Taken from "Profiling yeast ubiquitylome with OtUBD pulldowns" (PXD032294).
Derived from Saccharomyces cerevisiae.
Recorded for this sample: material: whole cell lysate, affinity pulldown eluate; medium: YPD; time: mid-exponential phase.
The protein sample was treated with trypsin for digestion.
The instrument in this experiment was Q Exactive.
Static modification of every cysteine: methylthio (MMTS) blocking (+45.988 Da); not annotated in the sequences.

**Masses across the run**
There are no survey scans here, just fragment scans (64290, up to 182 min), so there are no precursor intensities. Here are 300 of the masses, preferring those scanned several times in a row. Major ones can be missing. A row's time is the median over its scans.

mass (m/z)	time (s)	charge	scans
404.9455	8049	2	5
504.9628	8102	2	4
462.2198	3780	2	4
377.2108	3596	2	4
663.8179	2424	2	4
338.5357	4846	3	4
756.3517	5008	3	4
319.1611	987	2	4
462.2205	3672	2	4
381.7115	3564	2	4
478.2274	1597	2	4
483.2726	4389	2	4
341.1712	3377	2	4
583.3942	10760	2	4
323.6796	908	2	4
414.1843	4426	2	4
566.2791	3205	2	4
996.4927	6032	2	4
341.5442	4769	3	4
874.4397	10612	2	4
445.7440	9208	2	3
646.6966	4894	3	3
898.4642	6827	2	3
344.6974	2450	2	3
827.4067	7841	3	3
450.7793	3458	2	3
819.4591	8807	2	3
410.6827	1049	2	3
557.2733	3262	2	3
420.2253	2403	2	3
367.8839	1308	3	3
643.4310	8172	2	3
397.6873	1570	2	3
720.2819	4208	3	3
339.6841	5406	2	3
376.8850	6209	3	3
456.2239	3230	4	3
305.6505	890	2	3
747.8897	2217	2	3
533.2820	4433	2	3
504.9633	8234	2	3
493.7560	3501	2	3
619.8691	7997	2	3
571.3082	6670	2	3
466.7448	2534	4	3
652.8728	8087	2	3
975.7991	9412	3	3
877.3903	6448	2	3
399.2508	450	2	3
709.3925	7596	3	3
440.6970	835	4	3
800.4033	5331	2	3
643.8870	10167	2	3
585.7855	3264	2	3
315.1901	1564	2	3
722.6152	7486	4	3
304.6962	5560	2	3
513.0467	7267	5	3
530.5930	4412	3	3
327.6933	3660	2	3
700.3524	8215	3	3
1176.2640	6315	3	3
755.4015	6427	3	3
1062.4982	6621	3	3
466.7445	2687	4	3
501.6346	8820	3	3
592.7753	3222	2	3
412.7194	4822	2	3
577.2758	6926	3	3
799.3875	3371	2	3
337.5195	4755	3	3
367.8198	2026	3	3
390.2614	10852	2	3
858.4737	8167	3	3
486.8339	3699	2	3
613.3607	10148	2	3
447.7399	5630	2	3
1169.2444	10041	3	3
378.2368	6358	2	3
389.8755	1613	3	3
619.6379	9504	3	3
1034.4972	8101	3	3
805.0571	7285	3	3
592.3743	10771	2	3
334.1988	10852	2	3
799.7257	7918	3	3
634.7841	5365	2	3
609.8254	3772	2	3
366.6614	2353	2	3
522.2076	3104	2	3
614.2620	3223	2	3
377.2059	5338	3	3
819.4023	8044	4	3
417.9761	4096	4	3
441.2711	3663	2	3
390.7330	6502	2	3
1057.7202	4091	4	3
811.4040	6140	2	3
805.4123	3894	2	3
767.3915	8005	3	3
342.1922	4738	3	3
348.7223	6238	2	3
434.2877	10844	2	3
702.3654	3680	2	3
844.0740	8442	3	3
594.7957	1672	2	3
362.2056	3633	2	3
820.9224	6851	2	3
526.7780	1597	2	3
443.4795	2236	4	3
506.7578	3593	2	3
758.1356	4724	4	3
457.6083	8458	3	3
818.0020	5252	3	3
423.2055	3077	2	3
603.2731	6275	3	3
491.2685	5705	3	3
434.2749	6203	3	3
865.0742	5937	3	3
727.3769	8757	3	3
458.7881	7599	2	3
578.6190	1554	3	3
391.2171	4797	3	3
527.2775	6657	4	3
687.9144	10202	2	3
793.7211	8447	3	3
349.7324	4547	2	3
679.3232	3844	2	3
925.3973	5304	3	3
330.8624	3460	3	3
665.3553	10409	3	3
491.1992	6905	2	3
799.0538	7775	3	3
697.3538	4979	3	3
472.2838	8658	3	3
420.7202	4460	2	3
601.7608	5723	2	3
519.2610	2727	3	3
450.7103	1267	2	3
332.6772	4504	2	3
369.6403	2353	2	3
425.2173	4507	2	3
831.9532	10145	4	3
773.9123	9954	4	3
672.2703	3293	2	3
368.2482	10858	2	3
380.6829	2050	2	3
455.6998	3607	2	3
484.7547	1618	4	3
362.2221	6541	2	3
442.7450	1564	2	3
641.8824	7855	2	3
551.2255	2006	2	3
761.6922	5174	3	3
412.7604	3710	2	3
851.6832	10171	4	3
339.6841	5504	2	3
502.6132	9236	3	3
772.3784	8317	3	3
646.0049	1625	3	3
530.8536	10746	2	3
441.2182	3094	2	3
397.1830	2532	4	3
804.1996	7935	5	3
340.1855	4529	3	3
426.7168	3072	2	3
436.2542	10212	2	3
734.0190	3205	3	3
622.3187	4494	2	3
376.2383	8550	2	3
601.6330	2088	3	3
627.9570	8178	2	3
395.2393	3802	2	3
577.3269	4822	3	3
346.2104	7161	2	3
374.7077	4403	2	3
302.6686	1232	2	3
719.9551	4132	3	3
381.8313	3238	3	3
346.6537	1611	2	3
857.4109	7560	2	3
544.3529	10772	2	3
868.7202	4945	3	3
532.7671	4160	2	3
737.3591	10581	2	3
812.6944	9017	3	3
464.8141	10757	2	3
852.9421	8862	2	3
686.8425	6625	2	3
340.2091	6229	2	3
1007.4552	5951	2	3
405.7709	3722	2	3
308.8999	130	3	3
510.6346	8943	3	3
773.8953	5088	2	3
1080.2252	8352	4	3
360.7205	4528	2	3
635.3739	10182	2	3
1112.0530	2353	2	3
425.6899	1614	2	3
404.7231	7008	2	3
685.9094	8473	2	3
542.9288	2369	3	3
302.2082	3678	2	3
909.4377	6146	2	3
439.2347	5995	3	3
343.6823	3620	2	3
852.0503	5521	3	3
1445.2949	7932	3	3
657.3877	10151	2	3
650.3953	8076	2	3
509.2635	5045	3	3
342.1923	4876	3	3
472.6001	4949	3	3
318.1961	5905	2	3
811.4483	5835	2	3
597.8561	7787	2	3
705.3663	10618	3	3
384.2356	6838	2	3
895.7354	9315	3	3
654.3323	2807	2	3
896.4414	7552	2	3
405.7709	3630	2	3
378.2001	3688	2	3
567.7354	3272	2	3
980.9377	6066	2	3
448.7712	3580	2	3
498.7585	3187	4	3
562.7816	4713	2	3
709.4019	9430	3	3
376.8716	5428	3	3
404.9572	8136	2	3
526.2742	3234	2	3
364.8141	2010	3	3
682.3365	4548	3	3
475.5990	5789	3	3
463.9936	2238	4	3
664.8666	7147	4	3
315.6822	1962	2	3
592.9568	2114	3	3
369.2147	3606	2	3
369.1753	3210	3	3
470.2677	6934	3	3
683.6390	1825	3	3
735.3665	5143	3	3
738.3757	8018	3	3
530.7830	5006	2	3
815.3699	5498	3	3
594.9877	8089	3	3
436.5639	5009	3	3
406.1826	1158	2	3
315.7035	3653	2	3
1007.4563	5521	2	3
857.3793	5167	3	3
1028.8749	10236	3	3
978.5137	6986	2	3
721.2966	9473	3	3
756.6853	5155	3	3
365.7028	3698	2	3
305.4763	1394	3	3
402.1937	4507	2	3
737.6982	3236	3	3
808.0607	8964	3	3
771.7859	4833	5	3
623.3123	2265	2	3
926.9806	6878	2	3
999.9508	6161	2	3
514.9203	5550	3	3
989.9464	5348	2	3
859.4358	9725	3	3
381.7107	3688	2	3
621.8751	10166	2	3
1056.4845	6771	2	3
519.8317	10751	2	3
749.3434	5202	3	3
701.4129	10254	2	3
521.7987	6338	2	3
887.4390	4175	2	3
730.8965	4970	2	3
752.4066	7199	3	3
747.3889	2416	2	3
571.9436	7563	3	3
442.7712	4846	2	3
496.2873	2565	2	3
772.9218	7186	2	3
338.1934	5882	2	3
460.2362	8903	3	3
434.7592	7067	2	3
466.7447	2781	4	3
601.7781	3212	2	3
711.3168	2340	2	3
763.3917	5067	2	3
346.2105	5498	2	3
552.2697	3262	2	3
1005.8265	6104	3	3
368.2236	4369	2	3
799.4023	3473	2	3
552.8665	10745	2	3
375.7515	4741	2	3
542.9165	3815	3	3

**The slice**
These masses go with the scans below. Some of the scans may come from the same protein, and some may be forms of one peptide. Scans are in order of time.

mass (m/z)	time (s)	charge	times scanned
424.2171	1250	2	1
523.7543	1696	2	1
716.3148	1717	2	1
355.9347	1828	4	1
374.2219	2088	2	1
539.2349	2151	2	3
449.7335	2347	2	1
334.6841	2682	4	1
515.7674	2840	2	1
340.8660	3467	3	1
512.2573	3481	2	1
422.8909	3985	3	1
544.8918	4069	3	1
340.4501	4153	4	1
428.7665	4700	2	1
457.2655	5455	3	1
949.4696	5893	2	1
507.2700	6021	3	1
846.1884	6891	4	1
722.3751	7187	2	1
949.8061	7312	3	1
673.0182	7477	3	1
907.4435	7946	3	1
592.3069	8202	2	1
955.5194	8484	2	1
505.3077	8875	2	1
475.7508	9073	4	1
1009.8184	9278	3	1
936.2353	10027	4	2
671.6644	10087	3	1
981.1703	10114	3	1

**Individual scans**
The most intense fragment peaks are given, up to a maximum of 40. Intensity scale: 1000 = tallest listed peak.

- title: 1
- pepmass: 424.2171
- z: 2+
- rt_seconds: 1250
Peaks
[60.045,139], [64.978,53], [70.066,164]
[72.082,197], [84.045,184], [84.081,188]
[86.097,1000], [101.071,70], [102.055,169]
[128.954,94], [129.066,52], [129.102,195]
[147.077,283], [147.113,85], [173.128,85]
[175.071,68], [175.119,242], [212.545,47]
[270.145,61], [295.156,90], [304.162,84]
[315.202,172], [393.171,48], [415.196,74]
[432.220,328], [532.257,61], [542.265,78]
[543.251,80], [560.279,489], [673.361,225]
Annotation:
175.119,y1
304.162,y2
432.220,y3
560.279,y4
673.361,y5
175.071,b2
415.196,y3-NH3
542.265,y4-H2O
543.251,y4-NH3
270.145,b3-H2O
60.045,a1
147.077,a2
84.045,immonium E-H2O
86.097,immonium L/I
101.071,immonium Q
102.055,immonium E
Matches:
* SSIQQER (confident, 99%)

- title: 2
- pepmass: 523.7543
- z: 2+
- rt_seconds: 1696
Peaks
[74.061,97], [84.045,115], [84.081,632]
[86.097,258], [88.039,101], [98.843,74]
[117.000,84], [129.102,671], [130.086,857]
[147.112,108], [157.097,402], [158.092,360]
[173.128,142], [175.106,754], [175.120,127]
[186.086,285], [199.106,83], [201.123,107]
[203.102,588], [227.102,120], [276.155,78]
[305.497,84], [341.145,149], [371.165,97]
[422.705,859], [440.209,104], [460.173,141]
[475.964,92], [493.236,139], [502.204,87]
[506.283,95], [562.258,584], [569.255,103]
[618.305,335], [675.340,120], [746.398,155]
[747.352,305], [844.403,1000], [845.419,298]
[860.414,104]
Annotation:
147.112,y1
276.155,y2
618.305,y5
747.352,y6
844.403,y7
422.705,y7^2
203.102,b2
129.102,y1-H2O
130.086,y1-NH3
74.061,a1
175.106,a2
199.106,internal TP
227.102,internal PE
341.145,internal PEN
569.255,internal PENVE
84.045,immonium E-H2O
84.081,immonium K-NH3
Matches:
* TTPENVEEK (confident, 99%)

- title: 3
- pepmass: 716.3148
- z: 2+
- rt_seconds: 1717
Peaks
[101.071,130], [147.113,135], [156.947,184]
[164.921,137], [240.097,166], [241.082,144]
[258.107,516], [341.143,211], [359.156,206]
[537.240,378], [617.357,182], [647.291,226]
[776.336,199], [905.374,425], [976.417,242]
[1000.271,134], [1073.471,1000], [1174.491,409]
Annotation:
147.113,y1
647.291,y6
776.336,y7
905.374,y8
976.417,y9
1073.471,y10
537.240,y10^2
258.107,b2
359.156,b3
240.097,b2-H2O
241.082,b2-NH3
341.143,b3-H2O
101.071,a1
Matches:
* QETPAEEGEQGEK (confident, 99%)

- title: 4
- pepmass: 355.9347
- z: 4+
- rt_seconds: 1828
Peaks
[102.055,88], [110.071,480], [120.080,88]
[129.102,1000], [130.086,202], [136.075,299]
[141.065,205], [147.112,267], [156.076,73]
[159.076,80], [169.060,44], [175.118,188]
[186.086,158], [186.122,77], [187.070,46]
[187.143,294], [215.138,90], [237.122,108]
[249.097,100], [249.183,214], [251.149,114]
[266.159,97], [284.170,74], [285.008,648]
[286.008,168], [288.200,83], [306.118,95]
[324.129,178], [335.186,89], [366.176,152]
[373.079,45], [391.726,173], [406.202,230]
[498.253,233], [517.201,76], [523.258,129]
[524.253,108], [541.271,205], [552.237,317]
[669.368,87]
Annotation:
147.112,y1
284.170,y2
541.271,y4
669.368,y5
335.186,y5^2
391.726,y6^2
129.102,y1-H2O
130.086,y1-NH3
266.159,y2-H2O
523.258,y4-H2O
306.118,internal GEH-H2O
324.129,internal GEH
366.176,internal HLD
102.055,immonium E
110.071,immonium H
Matches:
* SGEHLDLKEQHK (confident, 99%)

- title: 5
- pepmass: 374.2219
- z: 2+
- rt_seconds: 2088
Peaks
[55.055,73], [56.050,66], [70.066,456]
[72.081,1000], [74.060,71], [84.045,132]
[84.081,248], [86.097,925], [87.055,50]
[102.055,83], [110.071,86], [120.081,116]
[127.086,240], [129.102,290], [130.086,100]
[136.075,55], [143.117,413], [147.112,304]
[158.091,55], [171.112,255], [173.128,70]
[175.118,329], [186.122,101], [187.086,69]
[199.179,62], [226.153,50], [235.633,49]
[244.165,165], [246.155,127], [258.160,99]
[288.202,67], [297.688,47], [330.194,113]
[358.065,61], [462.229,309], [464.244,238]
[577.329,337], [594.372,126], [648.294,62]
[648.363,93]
Annotation:
175.118,y1
464.244,y4
577.329,y5
648.363,y6
171.112,b2
158.091,y1-NH3
143.117,a2
72.081,immonium V
74.060,immonium T
86.097,immonium L/I
Matches:
* VALSTTR (confident, 98%)

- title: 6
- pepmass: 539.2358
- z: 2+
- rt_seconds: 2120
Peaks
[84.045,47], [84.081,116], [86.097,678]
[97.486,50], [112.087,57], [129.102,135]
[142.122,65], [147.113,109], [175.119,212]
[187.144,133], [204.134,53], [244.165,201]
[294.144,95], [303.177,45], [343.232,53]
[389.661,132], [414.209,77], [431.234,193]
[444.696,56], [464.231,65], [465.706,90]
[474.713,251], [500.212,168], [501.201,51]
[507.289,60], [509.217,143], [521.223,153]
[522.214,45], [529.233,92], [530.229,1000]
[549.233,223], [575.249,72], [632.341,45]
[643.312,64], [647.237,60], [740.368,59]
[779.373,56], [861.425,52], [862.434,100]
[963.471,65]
Annotation: none made
Matches: no confident match

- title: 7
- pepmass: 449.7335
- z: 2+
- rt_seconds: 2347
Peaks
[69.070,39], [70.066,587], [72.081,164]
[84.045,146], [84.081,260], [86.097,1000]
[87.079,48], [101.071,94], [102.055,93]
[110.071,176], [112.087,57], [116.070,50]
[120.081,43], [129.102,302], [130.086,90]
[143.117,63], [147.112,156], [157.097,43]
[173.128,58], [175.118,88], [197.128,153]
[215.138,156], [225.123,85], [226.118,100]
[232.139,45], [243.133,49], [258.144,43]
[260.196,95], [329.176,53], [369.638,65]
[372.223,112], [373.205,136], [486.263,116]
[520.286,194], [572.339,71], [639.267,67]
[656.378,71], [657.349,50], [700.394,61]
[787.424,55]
Annotation:
147.112,y1
260.196,y2
639.267,b6
129.102,y1-H2O
130.086,y1-NH3
84.045,immonium E-H2O
84.081,immonium K-NH3
86.097,immonium L/I
102.055,immonium E
110.071,immonium H
Matches:
* SGEHLDLK (probable, 90%)

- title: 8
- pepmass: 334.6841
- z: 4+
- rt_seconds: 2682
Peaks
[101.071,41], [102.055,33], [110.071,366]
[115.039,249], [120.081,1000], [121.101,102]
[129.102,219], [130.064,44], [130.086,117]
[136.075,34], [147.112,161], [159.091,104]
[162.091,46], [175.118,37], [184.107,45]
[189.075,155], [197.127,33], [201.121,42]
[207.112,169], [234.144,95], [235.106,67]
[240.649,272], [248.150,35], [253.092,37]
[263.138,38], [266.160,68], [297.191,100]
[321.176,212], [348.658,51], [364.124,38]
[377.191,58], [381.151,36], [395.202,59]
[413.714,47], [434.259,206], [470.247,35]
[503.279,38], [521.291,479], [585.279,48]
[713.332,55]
Annotation:
147.112,y1
470.247,y3
585.279,y4
713.332,y5
413.714,y6^2
266.160,b2
395.202,b3
129.102,y1-H2O
130.086,y1-NH3
348.658,y5-NH3^2
248.150,b2-H2O
377.191,b3-H2O
381.151,internal QDH
101.071,immonium Q
102.055,immonium E
110.071,immonium H
159.091,immonium W
Matches:
* HKEILQDHWK via the M+2 peak (confident, 99%)

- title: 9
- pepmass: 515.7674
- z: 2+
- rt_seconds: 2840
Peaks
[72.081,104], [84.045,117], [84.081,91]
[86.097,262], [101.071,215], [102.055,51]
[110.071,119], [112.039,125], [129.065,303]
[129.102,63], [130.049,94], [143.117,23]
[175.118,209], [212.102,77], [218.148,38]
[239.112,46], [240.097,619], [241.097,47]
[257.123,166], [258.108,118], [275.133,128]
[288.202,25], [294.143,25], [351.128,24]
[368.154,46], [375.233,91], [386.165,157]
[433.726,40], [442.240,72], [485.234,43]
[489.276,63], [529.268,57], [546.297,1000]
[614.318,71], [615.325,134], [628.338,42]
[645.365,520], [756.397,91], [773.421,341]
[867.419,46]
Annotation:
175.118,y1
288.202,y2
375.233,y3
489.276,y4
546.297,y5
645.365,y6
773.421,y7
130.049,b1
258.108,b2
386.165,b3
485.234,b4
529.268,y5-NH3
628.338,y6-NH3
756.397,y7-NH3
442.240,y8-H2O^2
240.097,b2-H2O
368.154,b3-H2O
102.055,a1
257.123,internal QQ
72.081,immonium V
84.045,immonium Q-NH3
86.097,immonium L/I
101.071,immonium Q
Matches:
* [Acetyl]-SQQVGNSIR (confident, 99%)

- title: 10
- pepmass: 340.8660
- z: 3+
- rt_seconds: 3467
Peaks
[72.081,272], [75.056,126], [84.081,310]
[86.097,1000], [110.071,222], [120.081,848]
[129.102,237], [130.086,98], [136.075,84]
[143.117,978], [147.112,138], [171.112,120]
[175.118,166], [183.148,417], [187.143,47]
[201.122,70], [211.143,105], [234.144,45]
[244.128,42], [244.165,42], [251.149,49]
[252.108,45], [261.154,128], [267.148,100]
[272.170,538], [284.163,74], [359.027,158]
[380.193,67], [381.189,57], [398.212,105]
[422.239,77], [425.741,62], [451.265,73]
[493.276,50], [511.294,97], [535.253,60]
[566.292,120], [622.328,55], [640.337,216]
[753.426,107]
Annotation:
147.112,y1
261.154,y2
398.212,y3
511.294,y4
640.337,y5
753.426,y6
425.741,y7^2
284.163,y7^3
171.112,b2
129.102,y1-H2O
130.086,y1-NH3
244.128,y2-NH3
381.189,y3-NH3
622.328,y5-H2O
143.117,a2
183.148,internal IP-CO
211.143,internal IP
251.149,internal IH
252.108,internal HN
380.193,internal EIH
493.276,internal IEIH
84.081,immonium K-NH3
86.097,immonium L/I
110.071,immonium H
Matches:
* GIPIEIHNK (confident, 99%)

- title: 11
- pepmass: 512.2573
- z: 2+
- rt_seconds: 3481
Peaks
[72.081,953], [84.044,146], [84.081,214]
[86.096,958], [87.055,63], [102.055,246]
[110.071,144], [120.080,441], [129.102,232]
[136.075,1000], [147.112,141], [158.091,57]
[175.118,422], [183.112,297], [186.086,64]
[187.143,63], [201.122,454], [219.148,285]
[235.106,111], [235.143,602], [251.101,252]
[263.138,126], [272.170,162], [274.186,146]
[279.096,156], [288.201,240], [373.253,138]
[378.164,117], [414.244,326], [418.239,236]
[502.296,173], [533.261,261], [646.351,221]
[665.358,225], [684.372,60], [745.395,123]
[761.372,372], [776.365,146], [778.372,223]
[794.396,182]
Annotation:
175.118,y1
274.186,y2
418.239,y4
533.261,y5
646.351,y6
761.372,y7
263.138,b2
378.164,b3
158.091,y1-NH3
235.143,a2
251.101,internal YD-CO
279.096,internal YD
72.081,immonium V
86.096,immonium L/I
136.075,immonium Y
Matches:
* VYDIN[Deamidated]GSVR (confident, 99%)

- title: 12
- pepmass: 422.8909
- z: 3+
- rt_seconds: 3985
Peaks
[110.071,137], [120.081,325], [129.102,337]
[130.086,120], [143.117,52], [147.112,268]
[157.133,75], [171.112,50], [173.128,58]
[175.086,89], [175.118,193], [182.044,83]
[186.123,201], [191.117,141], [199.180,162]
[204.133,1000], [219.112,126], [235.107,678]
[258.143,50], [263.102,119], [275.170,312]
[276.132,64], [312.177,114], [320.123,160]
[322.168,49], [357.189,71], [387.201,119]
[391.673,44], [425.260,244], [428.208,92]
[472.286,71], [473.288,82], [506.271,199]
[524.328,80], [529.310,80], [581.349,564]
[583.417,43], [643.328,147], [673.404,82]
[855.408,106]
Annotation:
175.118,y1
506.271,y4
643.328,y5
322.168,y5^2
855.408,y7
428.208,y7^2
199.180,a2
110.071,immonium H
120.081,immonium F
Matches:
* ILANPDHPFSR (probable, 90%)

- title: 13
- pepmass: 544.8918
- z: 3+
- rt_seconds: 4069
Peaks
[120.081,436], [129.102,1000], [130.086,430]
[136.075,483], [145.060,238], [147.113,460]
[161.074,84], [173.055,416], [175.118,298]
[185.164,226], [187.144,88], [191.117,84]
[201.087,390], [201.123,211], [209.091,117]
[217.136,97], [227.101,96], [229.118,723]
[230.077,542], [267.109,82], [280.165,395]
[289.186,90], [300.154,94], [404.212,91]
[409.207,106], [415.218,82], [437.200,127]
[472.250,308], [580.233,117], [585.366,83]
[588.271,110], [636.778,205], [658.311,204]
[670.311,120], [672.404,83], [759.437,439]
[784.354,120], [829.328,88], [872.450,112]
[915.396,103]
Annotation:
147.113,y1
289.186,y3
404.212,y4
670.311,y6
784.354,y7
915.396,y8
580.233,y10^2
636.778,y11^2
173.055,b2
230.077,b3
129.102,y1-H2O
130.086,y1-NH3
201.123,y2-NH3
145.060,a2
Matches:
* DGGMLDEMNHEDAAK (confident, 99%)

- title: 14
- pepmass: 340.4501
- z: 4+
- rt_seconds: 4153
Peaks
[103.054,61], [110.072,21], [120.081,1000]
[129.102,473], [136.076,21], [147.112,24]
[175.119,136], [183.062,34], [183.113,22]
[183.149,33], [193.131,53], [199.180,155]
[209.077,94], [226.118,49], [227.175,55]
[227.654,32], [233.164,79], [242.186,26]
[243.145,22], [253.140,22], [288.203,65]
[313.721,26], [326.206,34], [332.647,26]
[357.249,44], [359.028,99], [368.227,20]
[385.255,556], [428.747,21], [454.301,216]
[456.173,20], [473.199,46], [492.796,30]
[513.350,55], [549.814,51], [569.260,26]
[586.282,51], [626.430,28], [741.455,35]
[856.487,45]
Annotation:
175.119,y1
288.203,y2
385.255,y3
193.131,y3^2
513.350,y4
626.430,y5
313.721,y5^2
741.455,y6
856.487,y7
428.747,y7^2
492.796,y8^2
549.814,y9^2
368.227,y3-NH3
233.164,a2
242.186,internal LK
243.145,internal NK
473.199,internal NKDD
120.081,immonium F
Matches:
* FLNKDDLKPIR (confident, 99%)

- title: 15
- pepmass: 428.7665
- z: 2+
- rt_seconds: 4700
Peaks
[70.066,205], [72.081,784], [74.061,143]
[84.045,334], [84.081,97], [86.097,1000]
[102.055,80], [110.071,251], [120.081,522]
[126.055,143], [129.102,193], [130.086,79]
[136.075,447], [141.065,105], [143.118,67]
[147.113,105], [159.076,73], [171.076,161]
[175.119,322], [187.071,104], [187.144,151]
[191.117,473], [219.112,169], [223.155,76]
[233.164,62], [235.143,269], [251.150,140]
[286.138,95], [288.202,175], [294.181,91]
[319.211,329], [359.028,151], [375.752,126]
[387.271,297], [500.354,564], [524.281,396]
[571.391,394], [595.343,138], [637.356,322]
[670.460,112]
Annotation:
175.119,y1
288.202,y2
387.271,y3
500.354,y4
571.391,y5
670.460,y6
187.071,b2
286.138,b3
159.076,a2
72.081,immonium V
86.097,immonium L/I
Matches:
* ADVALVIR (confident, 99%)

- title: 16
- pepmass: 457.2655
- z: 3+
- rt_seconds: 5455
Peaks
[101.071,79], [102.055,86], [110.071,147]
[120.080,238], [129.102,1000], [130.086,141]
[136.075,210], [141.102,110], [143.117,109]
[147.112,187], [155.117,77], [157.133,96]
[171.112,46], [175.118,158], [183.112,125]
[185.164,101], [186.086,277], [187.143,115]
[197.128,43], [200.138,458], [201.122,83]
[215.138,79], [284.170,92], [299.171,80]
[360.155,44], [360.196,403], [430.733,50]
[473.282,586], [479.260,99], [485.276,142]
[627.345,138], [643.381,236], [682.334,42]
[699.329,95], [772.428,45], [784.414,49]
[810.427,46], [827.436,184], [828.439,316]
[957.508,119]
Annotation:
175.118,y1
360.196,y3
473.282,y4
643.381,y6
772.428,y7
485.276,b4
784.414,b7
201.122,a2
299.171,internal LGQ
101.071,immonium Q
102.055,immonium E
Matches:
* IDKQLEGILGQR (confident, 99%)

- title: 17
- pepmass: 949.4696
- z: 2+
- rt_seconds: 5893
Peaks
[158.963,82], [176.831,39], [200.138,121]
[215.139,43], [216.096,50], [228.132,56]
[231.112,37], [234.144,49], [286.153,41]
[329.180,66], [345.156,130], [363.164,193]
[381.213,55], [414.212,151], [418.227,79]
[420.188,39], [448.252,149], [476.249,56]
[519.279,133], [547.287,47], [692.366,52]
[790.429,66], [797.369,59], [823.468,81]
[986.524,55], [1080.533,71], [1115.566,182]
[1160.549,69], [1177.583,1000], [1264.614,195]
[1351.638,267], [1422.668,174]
Annotation:
234.144,y2
381.213,y3
1080.533,y10
1177.583,y11
1264.614,y12
1351.638,y13
1422.668,y14
363.164,b3
476.249,b4
547.287,b5
1160.549,y11-NH3
231.112,b2-H2O
345.156,b3-H2O
448.252,a4
200.138,internal NI-CO
216.096,internal TN
228.132,internal NI
329.180,internal TNI
Matches:
* FTNIASSPPSSSNNIFSK (probable, 90%)

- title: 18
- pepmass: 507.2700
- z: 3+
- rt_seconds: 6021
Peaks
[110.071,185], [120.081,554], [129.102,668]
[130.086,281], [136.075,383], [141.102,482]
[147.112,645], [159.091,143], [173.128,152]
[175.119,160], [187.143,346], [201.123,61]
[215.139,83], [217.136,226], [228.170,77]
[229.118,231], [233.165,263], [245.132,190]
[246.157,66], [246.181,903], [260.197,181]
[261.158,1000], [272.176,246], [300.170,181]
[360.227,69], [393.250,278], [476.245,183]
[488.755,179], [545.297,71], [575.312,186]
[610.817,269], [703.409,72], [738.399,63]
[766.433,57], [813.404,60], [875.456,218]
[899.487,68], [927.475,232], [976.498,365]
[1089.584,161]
Annotation:
175.119,y1
246.157,y2
476.245,y4
575.312,y5
703.409,y6
875.456,y8
976.498,y9
488.755,y9^2
1089.584,y10
545.297,y10^2
610.817,y11^2
300.170,b2
927.475,b8-H2O
272.176,a2
159.091,immonium W
Matches:
* IWMLTGDKVETAR (confident, 99%)

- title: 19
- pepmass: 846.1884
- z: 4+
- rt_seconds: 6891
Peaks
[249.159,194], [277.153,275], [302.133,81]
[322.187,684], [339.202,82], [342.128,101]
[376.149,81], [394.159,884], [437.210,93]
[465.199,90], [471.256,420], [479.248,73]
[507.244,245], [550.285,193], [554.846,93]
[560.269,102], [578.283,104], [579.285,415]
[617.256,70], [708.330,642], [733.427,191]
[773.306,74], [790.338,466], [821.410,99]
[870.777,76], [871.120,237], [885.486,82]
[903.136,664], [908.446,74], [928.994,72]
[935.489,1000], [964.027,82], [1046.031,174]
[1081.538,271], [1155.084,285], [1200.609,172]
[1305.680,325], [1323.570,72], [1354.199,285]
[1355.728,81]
Annotation:
554.846,y10^2
733.427,y12^2
964.027,y17^2
1200.609,y21^2
1305.680,y23^2
870.777,y23^3
1354.199,y24^2
903.136,y24^3
935.489,y25^3
394.159,b3
507.244,b4
578.283,b5
376.149,b3-H2O
560.269,b5-H2O
479.248,a4
550.285,a5
249.159,internal YL-CO
277.153,internal YL
339.202,internal PVAA
471.256,internal K[GG]DL
Matches:
* TEYLAPPPLSEEQASSTDK[GG]DLQRPVAAVVR (unlikely, 35%)

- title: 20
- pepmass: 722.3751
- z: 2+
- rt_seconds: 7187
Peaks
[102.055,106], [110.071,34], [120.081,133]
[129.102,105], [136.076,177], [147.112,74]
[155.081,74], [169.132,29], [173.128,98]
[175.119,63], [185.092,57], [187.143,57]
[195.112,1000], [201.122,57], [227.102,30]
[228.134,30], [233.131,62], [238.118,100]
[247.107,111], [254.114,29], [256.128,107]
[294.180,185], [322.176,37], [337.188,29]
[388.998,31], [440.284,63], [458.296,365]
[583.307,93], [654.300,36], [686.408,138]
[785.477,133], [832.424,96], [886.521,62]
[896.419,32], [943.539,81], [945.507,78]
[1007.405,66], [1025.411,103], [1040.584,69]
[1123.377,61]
Annotation:
147.112,y1
458.296,y4
686.408,y6
785.477,y7
886.521,y8
943.539,y9
1040.584,y10
129.102,y1-H2O
440.284,y4-H2O
247.107,a2
238.118,internal PGT-H2O
256.128,internal PGT
583.307,internal PGTVLD
102.055,immonium E
136.076,immonium Y
Matches:
* [Gln->pyro-Glu]-QYEPGTVLDPTLK (confident, 99%)

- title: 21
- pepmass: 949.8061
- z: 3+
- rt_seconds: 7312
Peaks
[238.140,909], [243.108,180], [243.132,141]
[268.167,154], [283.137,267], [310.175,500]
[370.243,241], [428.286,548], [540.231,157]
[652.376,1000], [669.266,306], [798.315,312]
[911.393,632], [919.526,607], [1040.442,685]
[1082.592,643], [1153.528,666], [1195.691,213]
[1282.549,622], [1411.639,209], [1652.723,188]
Annotation:
310.175,y2
540.231,y4
669.266,y5
798.315,y6
911.393,y7
1040.442,y8
1153.528,y9
1282.549,y10
1652.723,y13
370.243,b4
652.376,b7
919.526,b10
1082.592,b11
1195.691,b12
243.108,internal NQ
243.132,internal EL
268.167,internal PGL
283.137,internal PGQ
Matches:
* KLGAPGQPGLYINQQELELEEDDYK (confident, 99%)

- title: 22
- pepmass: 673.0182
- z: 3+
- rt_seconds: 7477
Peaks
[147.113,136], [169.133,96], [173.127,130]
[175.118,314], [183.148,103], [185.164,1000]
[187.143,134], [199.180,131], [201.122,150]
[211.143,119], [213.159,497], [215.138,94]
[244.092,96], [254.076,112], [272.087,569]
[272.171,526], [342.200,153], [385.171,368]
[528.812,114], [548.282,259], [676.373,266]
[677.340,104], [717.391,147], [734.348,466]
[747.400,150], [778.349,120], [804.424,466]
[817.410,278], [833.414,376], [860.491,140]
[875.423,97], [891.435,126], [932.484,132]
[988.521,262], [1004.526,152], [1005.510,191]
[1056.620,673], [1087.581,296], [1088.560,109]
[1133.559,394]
Annotation:
175.118,y1
272.171,y2
548.282,y4
676.373,y5
860.491,y7
1056.620,y9
528.812,y9^2
272.087,b3-H2O
385.171,b4-H2O
Matches:
* DSSIIMANEPVAIKFEPR (probable, 90%)

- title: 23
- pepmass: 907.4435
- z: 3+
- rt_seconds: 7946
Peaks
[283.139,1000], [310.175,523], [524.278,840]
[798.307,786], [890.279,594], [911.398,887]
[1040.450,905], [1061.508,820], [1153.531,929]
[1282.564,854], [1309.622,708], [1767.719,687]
Annotation:
310.175,y2
798.307,y6
911.398,y7
1040.450,y8
1153.531,y9
1282.564,y10
524.278,b6
283.139,internal PGQ
Matches:
* LGAPGQPGLYINQQELELEEDDYK via the M+1 peak (probable, 90%)

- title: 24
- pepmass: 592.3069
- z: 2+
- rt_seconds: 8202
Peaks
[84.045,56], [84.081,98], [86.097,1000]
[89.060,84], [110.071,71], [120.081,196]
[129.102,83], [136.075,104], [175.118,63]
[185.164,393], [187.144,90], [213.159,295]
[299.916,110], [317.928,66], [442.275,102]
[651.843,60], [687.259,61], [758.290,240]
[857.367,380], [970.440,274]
Annotation:
175.118,y1
687.259,y5
758.290,y6
857.367,y7
970.440,y8
213.159,b2
185.164,a2
86.097,immonium L/I
120.081,immonium F
Matches:
* VLIVACDTFR via the M+1 peak (confident, 99%)

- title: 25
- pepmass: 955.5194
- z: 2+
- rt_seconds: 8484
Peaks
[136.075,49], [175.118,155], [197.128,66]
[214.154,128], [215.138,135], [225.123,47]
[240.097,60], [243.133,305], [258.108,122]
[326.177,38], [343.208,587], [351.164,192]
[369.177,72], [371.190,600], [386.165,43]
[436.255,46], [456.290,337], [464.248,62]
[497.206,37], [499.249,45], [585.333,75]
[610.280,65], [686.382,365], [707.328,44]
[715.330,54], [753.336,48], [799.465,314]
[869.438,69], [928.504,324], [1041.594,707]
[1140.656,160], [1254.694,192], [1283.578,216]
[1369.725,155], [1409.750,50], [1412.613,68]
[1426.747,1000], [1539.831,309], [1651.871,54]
Annotation:
175.118,y1
343.208,y3
456.290,y4
585.333,y5
686.382,y6
799.465,y7
928.504,y8
1041.594,y9
1140.656,y10
1254.694,y11
1369.725,y12
1426.747,y13
1539.831,y14
243.133,b2
371.190,b3
869.438,b8
326.177,y3-NH3
225.123,b2-H2O
753.336,b7-NH3
215.138,a2
240.097,internal EQ-H2O
258.108,internal EQ
386.165,internal GDNV
Matches:
* IEQIGDNVLEITELPAR (confident, 99%)

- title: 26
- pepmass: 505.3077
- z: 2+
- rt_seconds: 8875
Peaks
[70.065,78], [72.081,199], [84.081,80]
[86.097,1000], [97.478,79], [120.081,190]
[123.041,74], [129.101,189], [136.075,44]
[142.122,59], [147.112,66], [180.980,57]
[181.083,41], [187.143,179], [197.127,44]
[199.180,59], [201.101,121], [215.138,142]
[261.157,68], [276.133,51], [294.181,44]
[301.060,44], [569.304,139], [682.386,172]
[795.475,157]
Annotation:
147.112,y1
294.181,y2
569.304,y5
682.386,y6
795.475,y7
215.138,b2
129.101,y1-H2O
197.127,b2-H2O
187.143,a2
276.133,internal GFA
84.081,immonium K-NH3
86.097,immonium L/I
120.081,immonium F
Matches:
* ITIIGFAFK (confident, 99%)

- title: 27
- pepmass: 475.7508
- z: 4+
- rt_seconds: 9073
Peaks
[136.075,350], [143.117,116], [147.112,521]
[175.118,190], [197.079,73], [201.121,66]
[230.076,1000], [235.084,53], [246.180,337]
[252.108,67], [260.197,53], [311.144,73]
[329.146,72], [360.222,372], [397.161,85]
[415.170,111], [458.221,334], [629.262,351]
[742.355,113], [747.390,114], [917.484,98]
Annotation:
147.112,y1
747.390,y6
917.484,y8
252.108,b2
415.170,b3
629.262,b5
742.355,b6
235.084,b2-NH3
397.161,b3-H2O
136.075,immonium Y
Matches:
* HNYVDILQGIEDDLKK (probable, 90%)

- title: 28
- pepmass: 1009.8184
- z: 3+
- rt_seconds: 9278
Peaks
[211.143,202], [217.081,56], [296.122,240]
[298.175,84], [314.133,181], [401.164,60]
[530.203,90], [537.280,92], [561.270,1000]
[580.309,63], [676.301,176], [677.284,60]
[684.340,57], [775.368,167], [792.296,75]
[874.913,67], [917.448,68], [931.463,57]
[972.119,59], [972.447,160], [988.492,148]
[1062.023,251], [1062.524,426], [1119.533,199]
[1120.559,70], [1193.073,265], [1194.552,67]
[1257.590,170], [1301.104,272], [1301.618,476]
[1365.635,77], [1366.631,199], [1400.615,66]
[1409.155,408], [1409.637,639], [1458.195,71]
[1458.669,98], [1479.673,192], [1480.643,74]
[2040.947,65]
Annotation:
561.270,y5
676.301,y6
775.368,y7
1479.673,y13
874.913,y15^2
931.463,y16^2
988.492,y17^2
1062.023,y18^2
1119.533,y19^2
1193.073,y20^2
1257.590,y21^2
1301.104,y22^2
1365.635,y23^2
1409.155,y24^2
972.119,y25^3
211.143,b2
298.175,b3
1400.615,y24-NH3^2
217.081,internal SE
296.122,internal PSE-H2O
314.133,internal PSE
401.164,internal PSES
972.447,y25^3 M+1
1062.524,y18^2 M+1
Matches:
* IPSESEFDFNLLRPTMNNFVN[Deamidated]GQSNR (confident, 99%)

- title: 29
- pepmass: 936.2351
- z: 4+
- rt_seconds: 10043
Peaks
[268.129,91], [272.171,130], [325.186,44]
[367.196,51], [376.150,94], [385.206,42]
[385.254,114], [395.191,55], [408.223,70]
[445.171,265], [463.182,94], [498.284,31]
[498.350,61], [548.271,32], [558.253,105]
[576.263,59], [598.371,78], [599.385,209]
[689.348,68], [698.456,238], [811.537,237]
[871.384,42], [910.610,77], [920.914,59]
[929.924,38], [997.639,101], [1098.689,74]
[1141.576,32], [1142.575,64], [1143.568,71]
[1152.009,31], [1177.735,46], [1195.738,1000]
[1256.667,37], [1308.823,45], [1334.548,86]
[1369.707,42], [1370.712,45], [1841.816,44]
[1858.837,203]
Annotation: none made
Matches: unidentified

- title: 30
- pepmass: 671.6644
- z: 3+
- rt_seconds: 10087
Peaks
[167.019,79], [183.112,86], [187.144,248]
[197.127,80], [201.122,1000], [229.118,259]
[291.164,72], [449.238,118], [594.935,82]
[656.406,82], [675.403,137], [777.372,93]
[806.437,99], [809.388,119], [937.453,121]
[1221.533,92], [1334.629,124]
Annotation:
291.164,y3
449.238,y5
675.403,y7
806.437,y8
1221.533,y11
1334.629,y12
229.118,b2
201.122,a2
Matches:
* DIAGLAHLCEHMILSAGSK via the M+1 peak (probable, 90%)

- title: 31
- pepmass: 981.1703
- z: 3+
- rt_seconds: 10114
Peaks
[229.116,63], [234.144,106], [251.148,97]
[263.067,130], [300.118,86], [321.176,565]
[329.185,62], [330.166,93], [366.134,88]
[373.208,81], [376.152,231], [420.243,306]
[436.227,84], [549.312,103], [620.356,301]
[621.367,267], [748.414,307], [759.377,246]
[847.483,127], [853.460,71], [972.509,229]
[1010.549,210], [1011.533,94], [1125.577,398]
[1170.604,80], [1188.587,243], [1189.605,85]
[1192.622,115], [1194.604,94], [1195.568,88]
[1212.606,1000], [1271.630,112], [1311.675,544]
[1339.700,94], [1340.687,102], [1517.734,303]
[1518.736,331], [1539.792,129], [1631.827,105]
Annotation:
234.144,y2
321.176,y3
420.243,y4
620.356,y6
748.414,y7
847.483,y8
1010.549,y9
1125.577,y10
1212.606,y11
1311.675,y12
1539.792,y14
251.148,b2
621.367,b6
972.509,b9
1188.587,b11
1517.734,b14
759.377,b14^2
1194.604,y11-H2O
1195.568,y11-NH3
853.460,b8-H2O
1271.630,b12-H2O
229.116,internal LD
330.166,internal TLD
1518.736,b14 M+1
Matches:
* IHLGTVSYTSETLDIVSDYVQSLVSSK (confident, 99%)

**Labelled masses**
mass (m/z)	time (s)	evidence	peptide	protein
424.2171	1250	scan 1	SSIQQER	GOS1
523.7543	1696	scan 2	TTPENVEEK	TIF4631
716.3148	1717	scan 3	QETPAEEGEQGEK	TIF4631
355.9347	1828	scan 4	SGEHLDLKEQHK	TIF4631
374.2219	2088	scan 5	VALSTTR	NEO1
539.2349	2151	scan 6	unlabelled	-
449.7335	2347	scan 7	SGEHLDLK	TIF4631
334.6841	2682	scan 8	HKEILQDHWK via the M+2 peak	GOS1
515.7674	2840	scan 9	[Acetyl]-SQQVGNSIR	RHO1
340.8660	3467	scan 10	GIPIEIHNK	TOP2
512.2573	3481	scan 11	VYDIN[Deamidated]GSVR	TOP2
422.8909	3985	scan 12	ILANPDHPFSR	AXL1
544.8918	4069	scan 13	DGGMLDEMNHEDAAK	SRP101
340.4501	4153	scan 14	FLNKDDLKPIR	TLG2
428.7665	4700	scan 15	ADVALVIR	NEO1
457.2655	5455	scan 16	IDKQLEGILGQR	GOS1
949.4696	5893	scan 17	FTNIASSPPSSSNNIFSK	NEO1
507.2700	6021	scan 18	IWMLTGDKVETAR	NEO1
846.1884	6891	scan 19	TEYLAPPPLSEEQASSTDK[GG]DLQRPVAAVVR (only a guess)	RCR2, if the peptide is right
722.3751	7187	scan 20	[Gln->pyro-Glu]-QYEPGTVLDPTLK	TOP2
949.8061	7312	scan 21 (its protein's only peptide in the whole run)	KLGAPGQPGLYINQQELELEEDDYK	TY1B-OR (or a close relative) (rests on one peptide)
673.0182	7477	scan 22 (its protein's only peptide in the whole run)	DSSIIMANEPVAIKFEPR	YCK3 (rests on one peptide)
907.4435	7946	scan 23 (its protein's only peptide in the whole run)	LGAPGQPGLYINQQELELEEDDYK via the M+1 peak	TY1B-OR (or a close relative) (rests on one peptide)
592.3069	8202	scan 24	VLIVACDTFR via the M+1 peak	SRP101
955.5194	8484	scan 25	IEQIGDNVLEITELPAR	TOP2
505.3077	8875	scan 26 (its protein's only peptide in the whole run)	ITIIGFAFK	YOR238W (rests on one peptide)
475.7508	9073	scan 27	HNYVDILQGIEDDLKK	SRP101
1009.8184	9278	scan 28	IPSESEFDFNLLRPTMNNFVN[Deamidated]GQSNR	RCR2
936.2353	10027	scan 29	unlabelled	-
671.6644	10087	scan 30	DIAGLAHLCEHMILSAGSK via the M+1 peak	AXL1
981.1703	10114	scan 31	IHLGTVSYTSETLDIVSDYVQSLVSSK	NEO1

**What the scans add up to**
- Scans 1, 8 and 16: 3 peptides of Golgi SNAP receptor complex member 1 (GOS1, P38736). These scans cover residues 46-57, 85-94 and 101-107 of its 223 residues.
- Scans 2, 3, 4 and 7: 4 peptides of Eukaryotic initiation factor 4F subunit p150 (TIF4631, P39935). These scans cover residues 140-151, 241-249 and 274-286 of its 952 residues.
- Scans 5, 15, 17, 18 and 31: 5 peptides of Phospholipid-transporting ATPase NEO1 (NEO1, P40527). These scans cover residues 109-126, 518-544, 553-559, 770-782 and 863-870 of its 1151 residues.
- Scans 10, 11, 20 and 25: 4 peptides of DNA topoisomerase 2 (TOP2, P06786). These scans cover residues 103-111, 223-231, 656-668 and 890-906 of its 1428 residues.
- Scans 12 and 30: 2 peptides of Putative protease AXL1 (AXL1, P40851). These scans cover residues 62-80 and 174-184 of its 1208 residues.
- Scans 13, 24 and 27: 3 peptides of Signal recognition particle receptor subunit alpha homolog (SRP101, P32916). These scans cover residues 135-150, 213-227 and 428-437 of its 621 residues.
- Scans 21 and 23: 2 peptides of Transposon Ty1-OR Gag-Pol polyprotein (TY1B-OR, Q92393). These scans cover residues 1506-1530 of its 1755 residues. Each could also come from a close relative.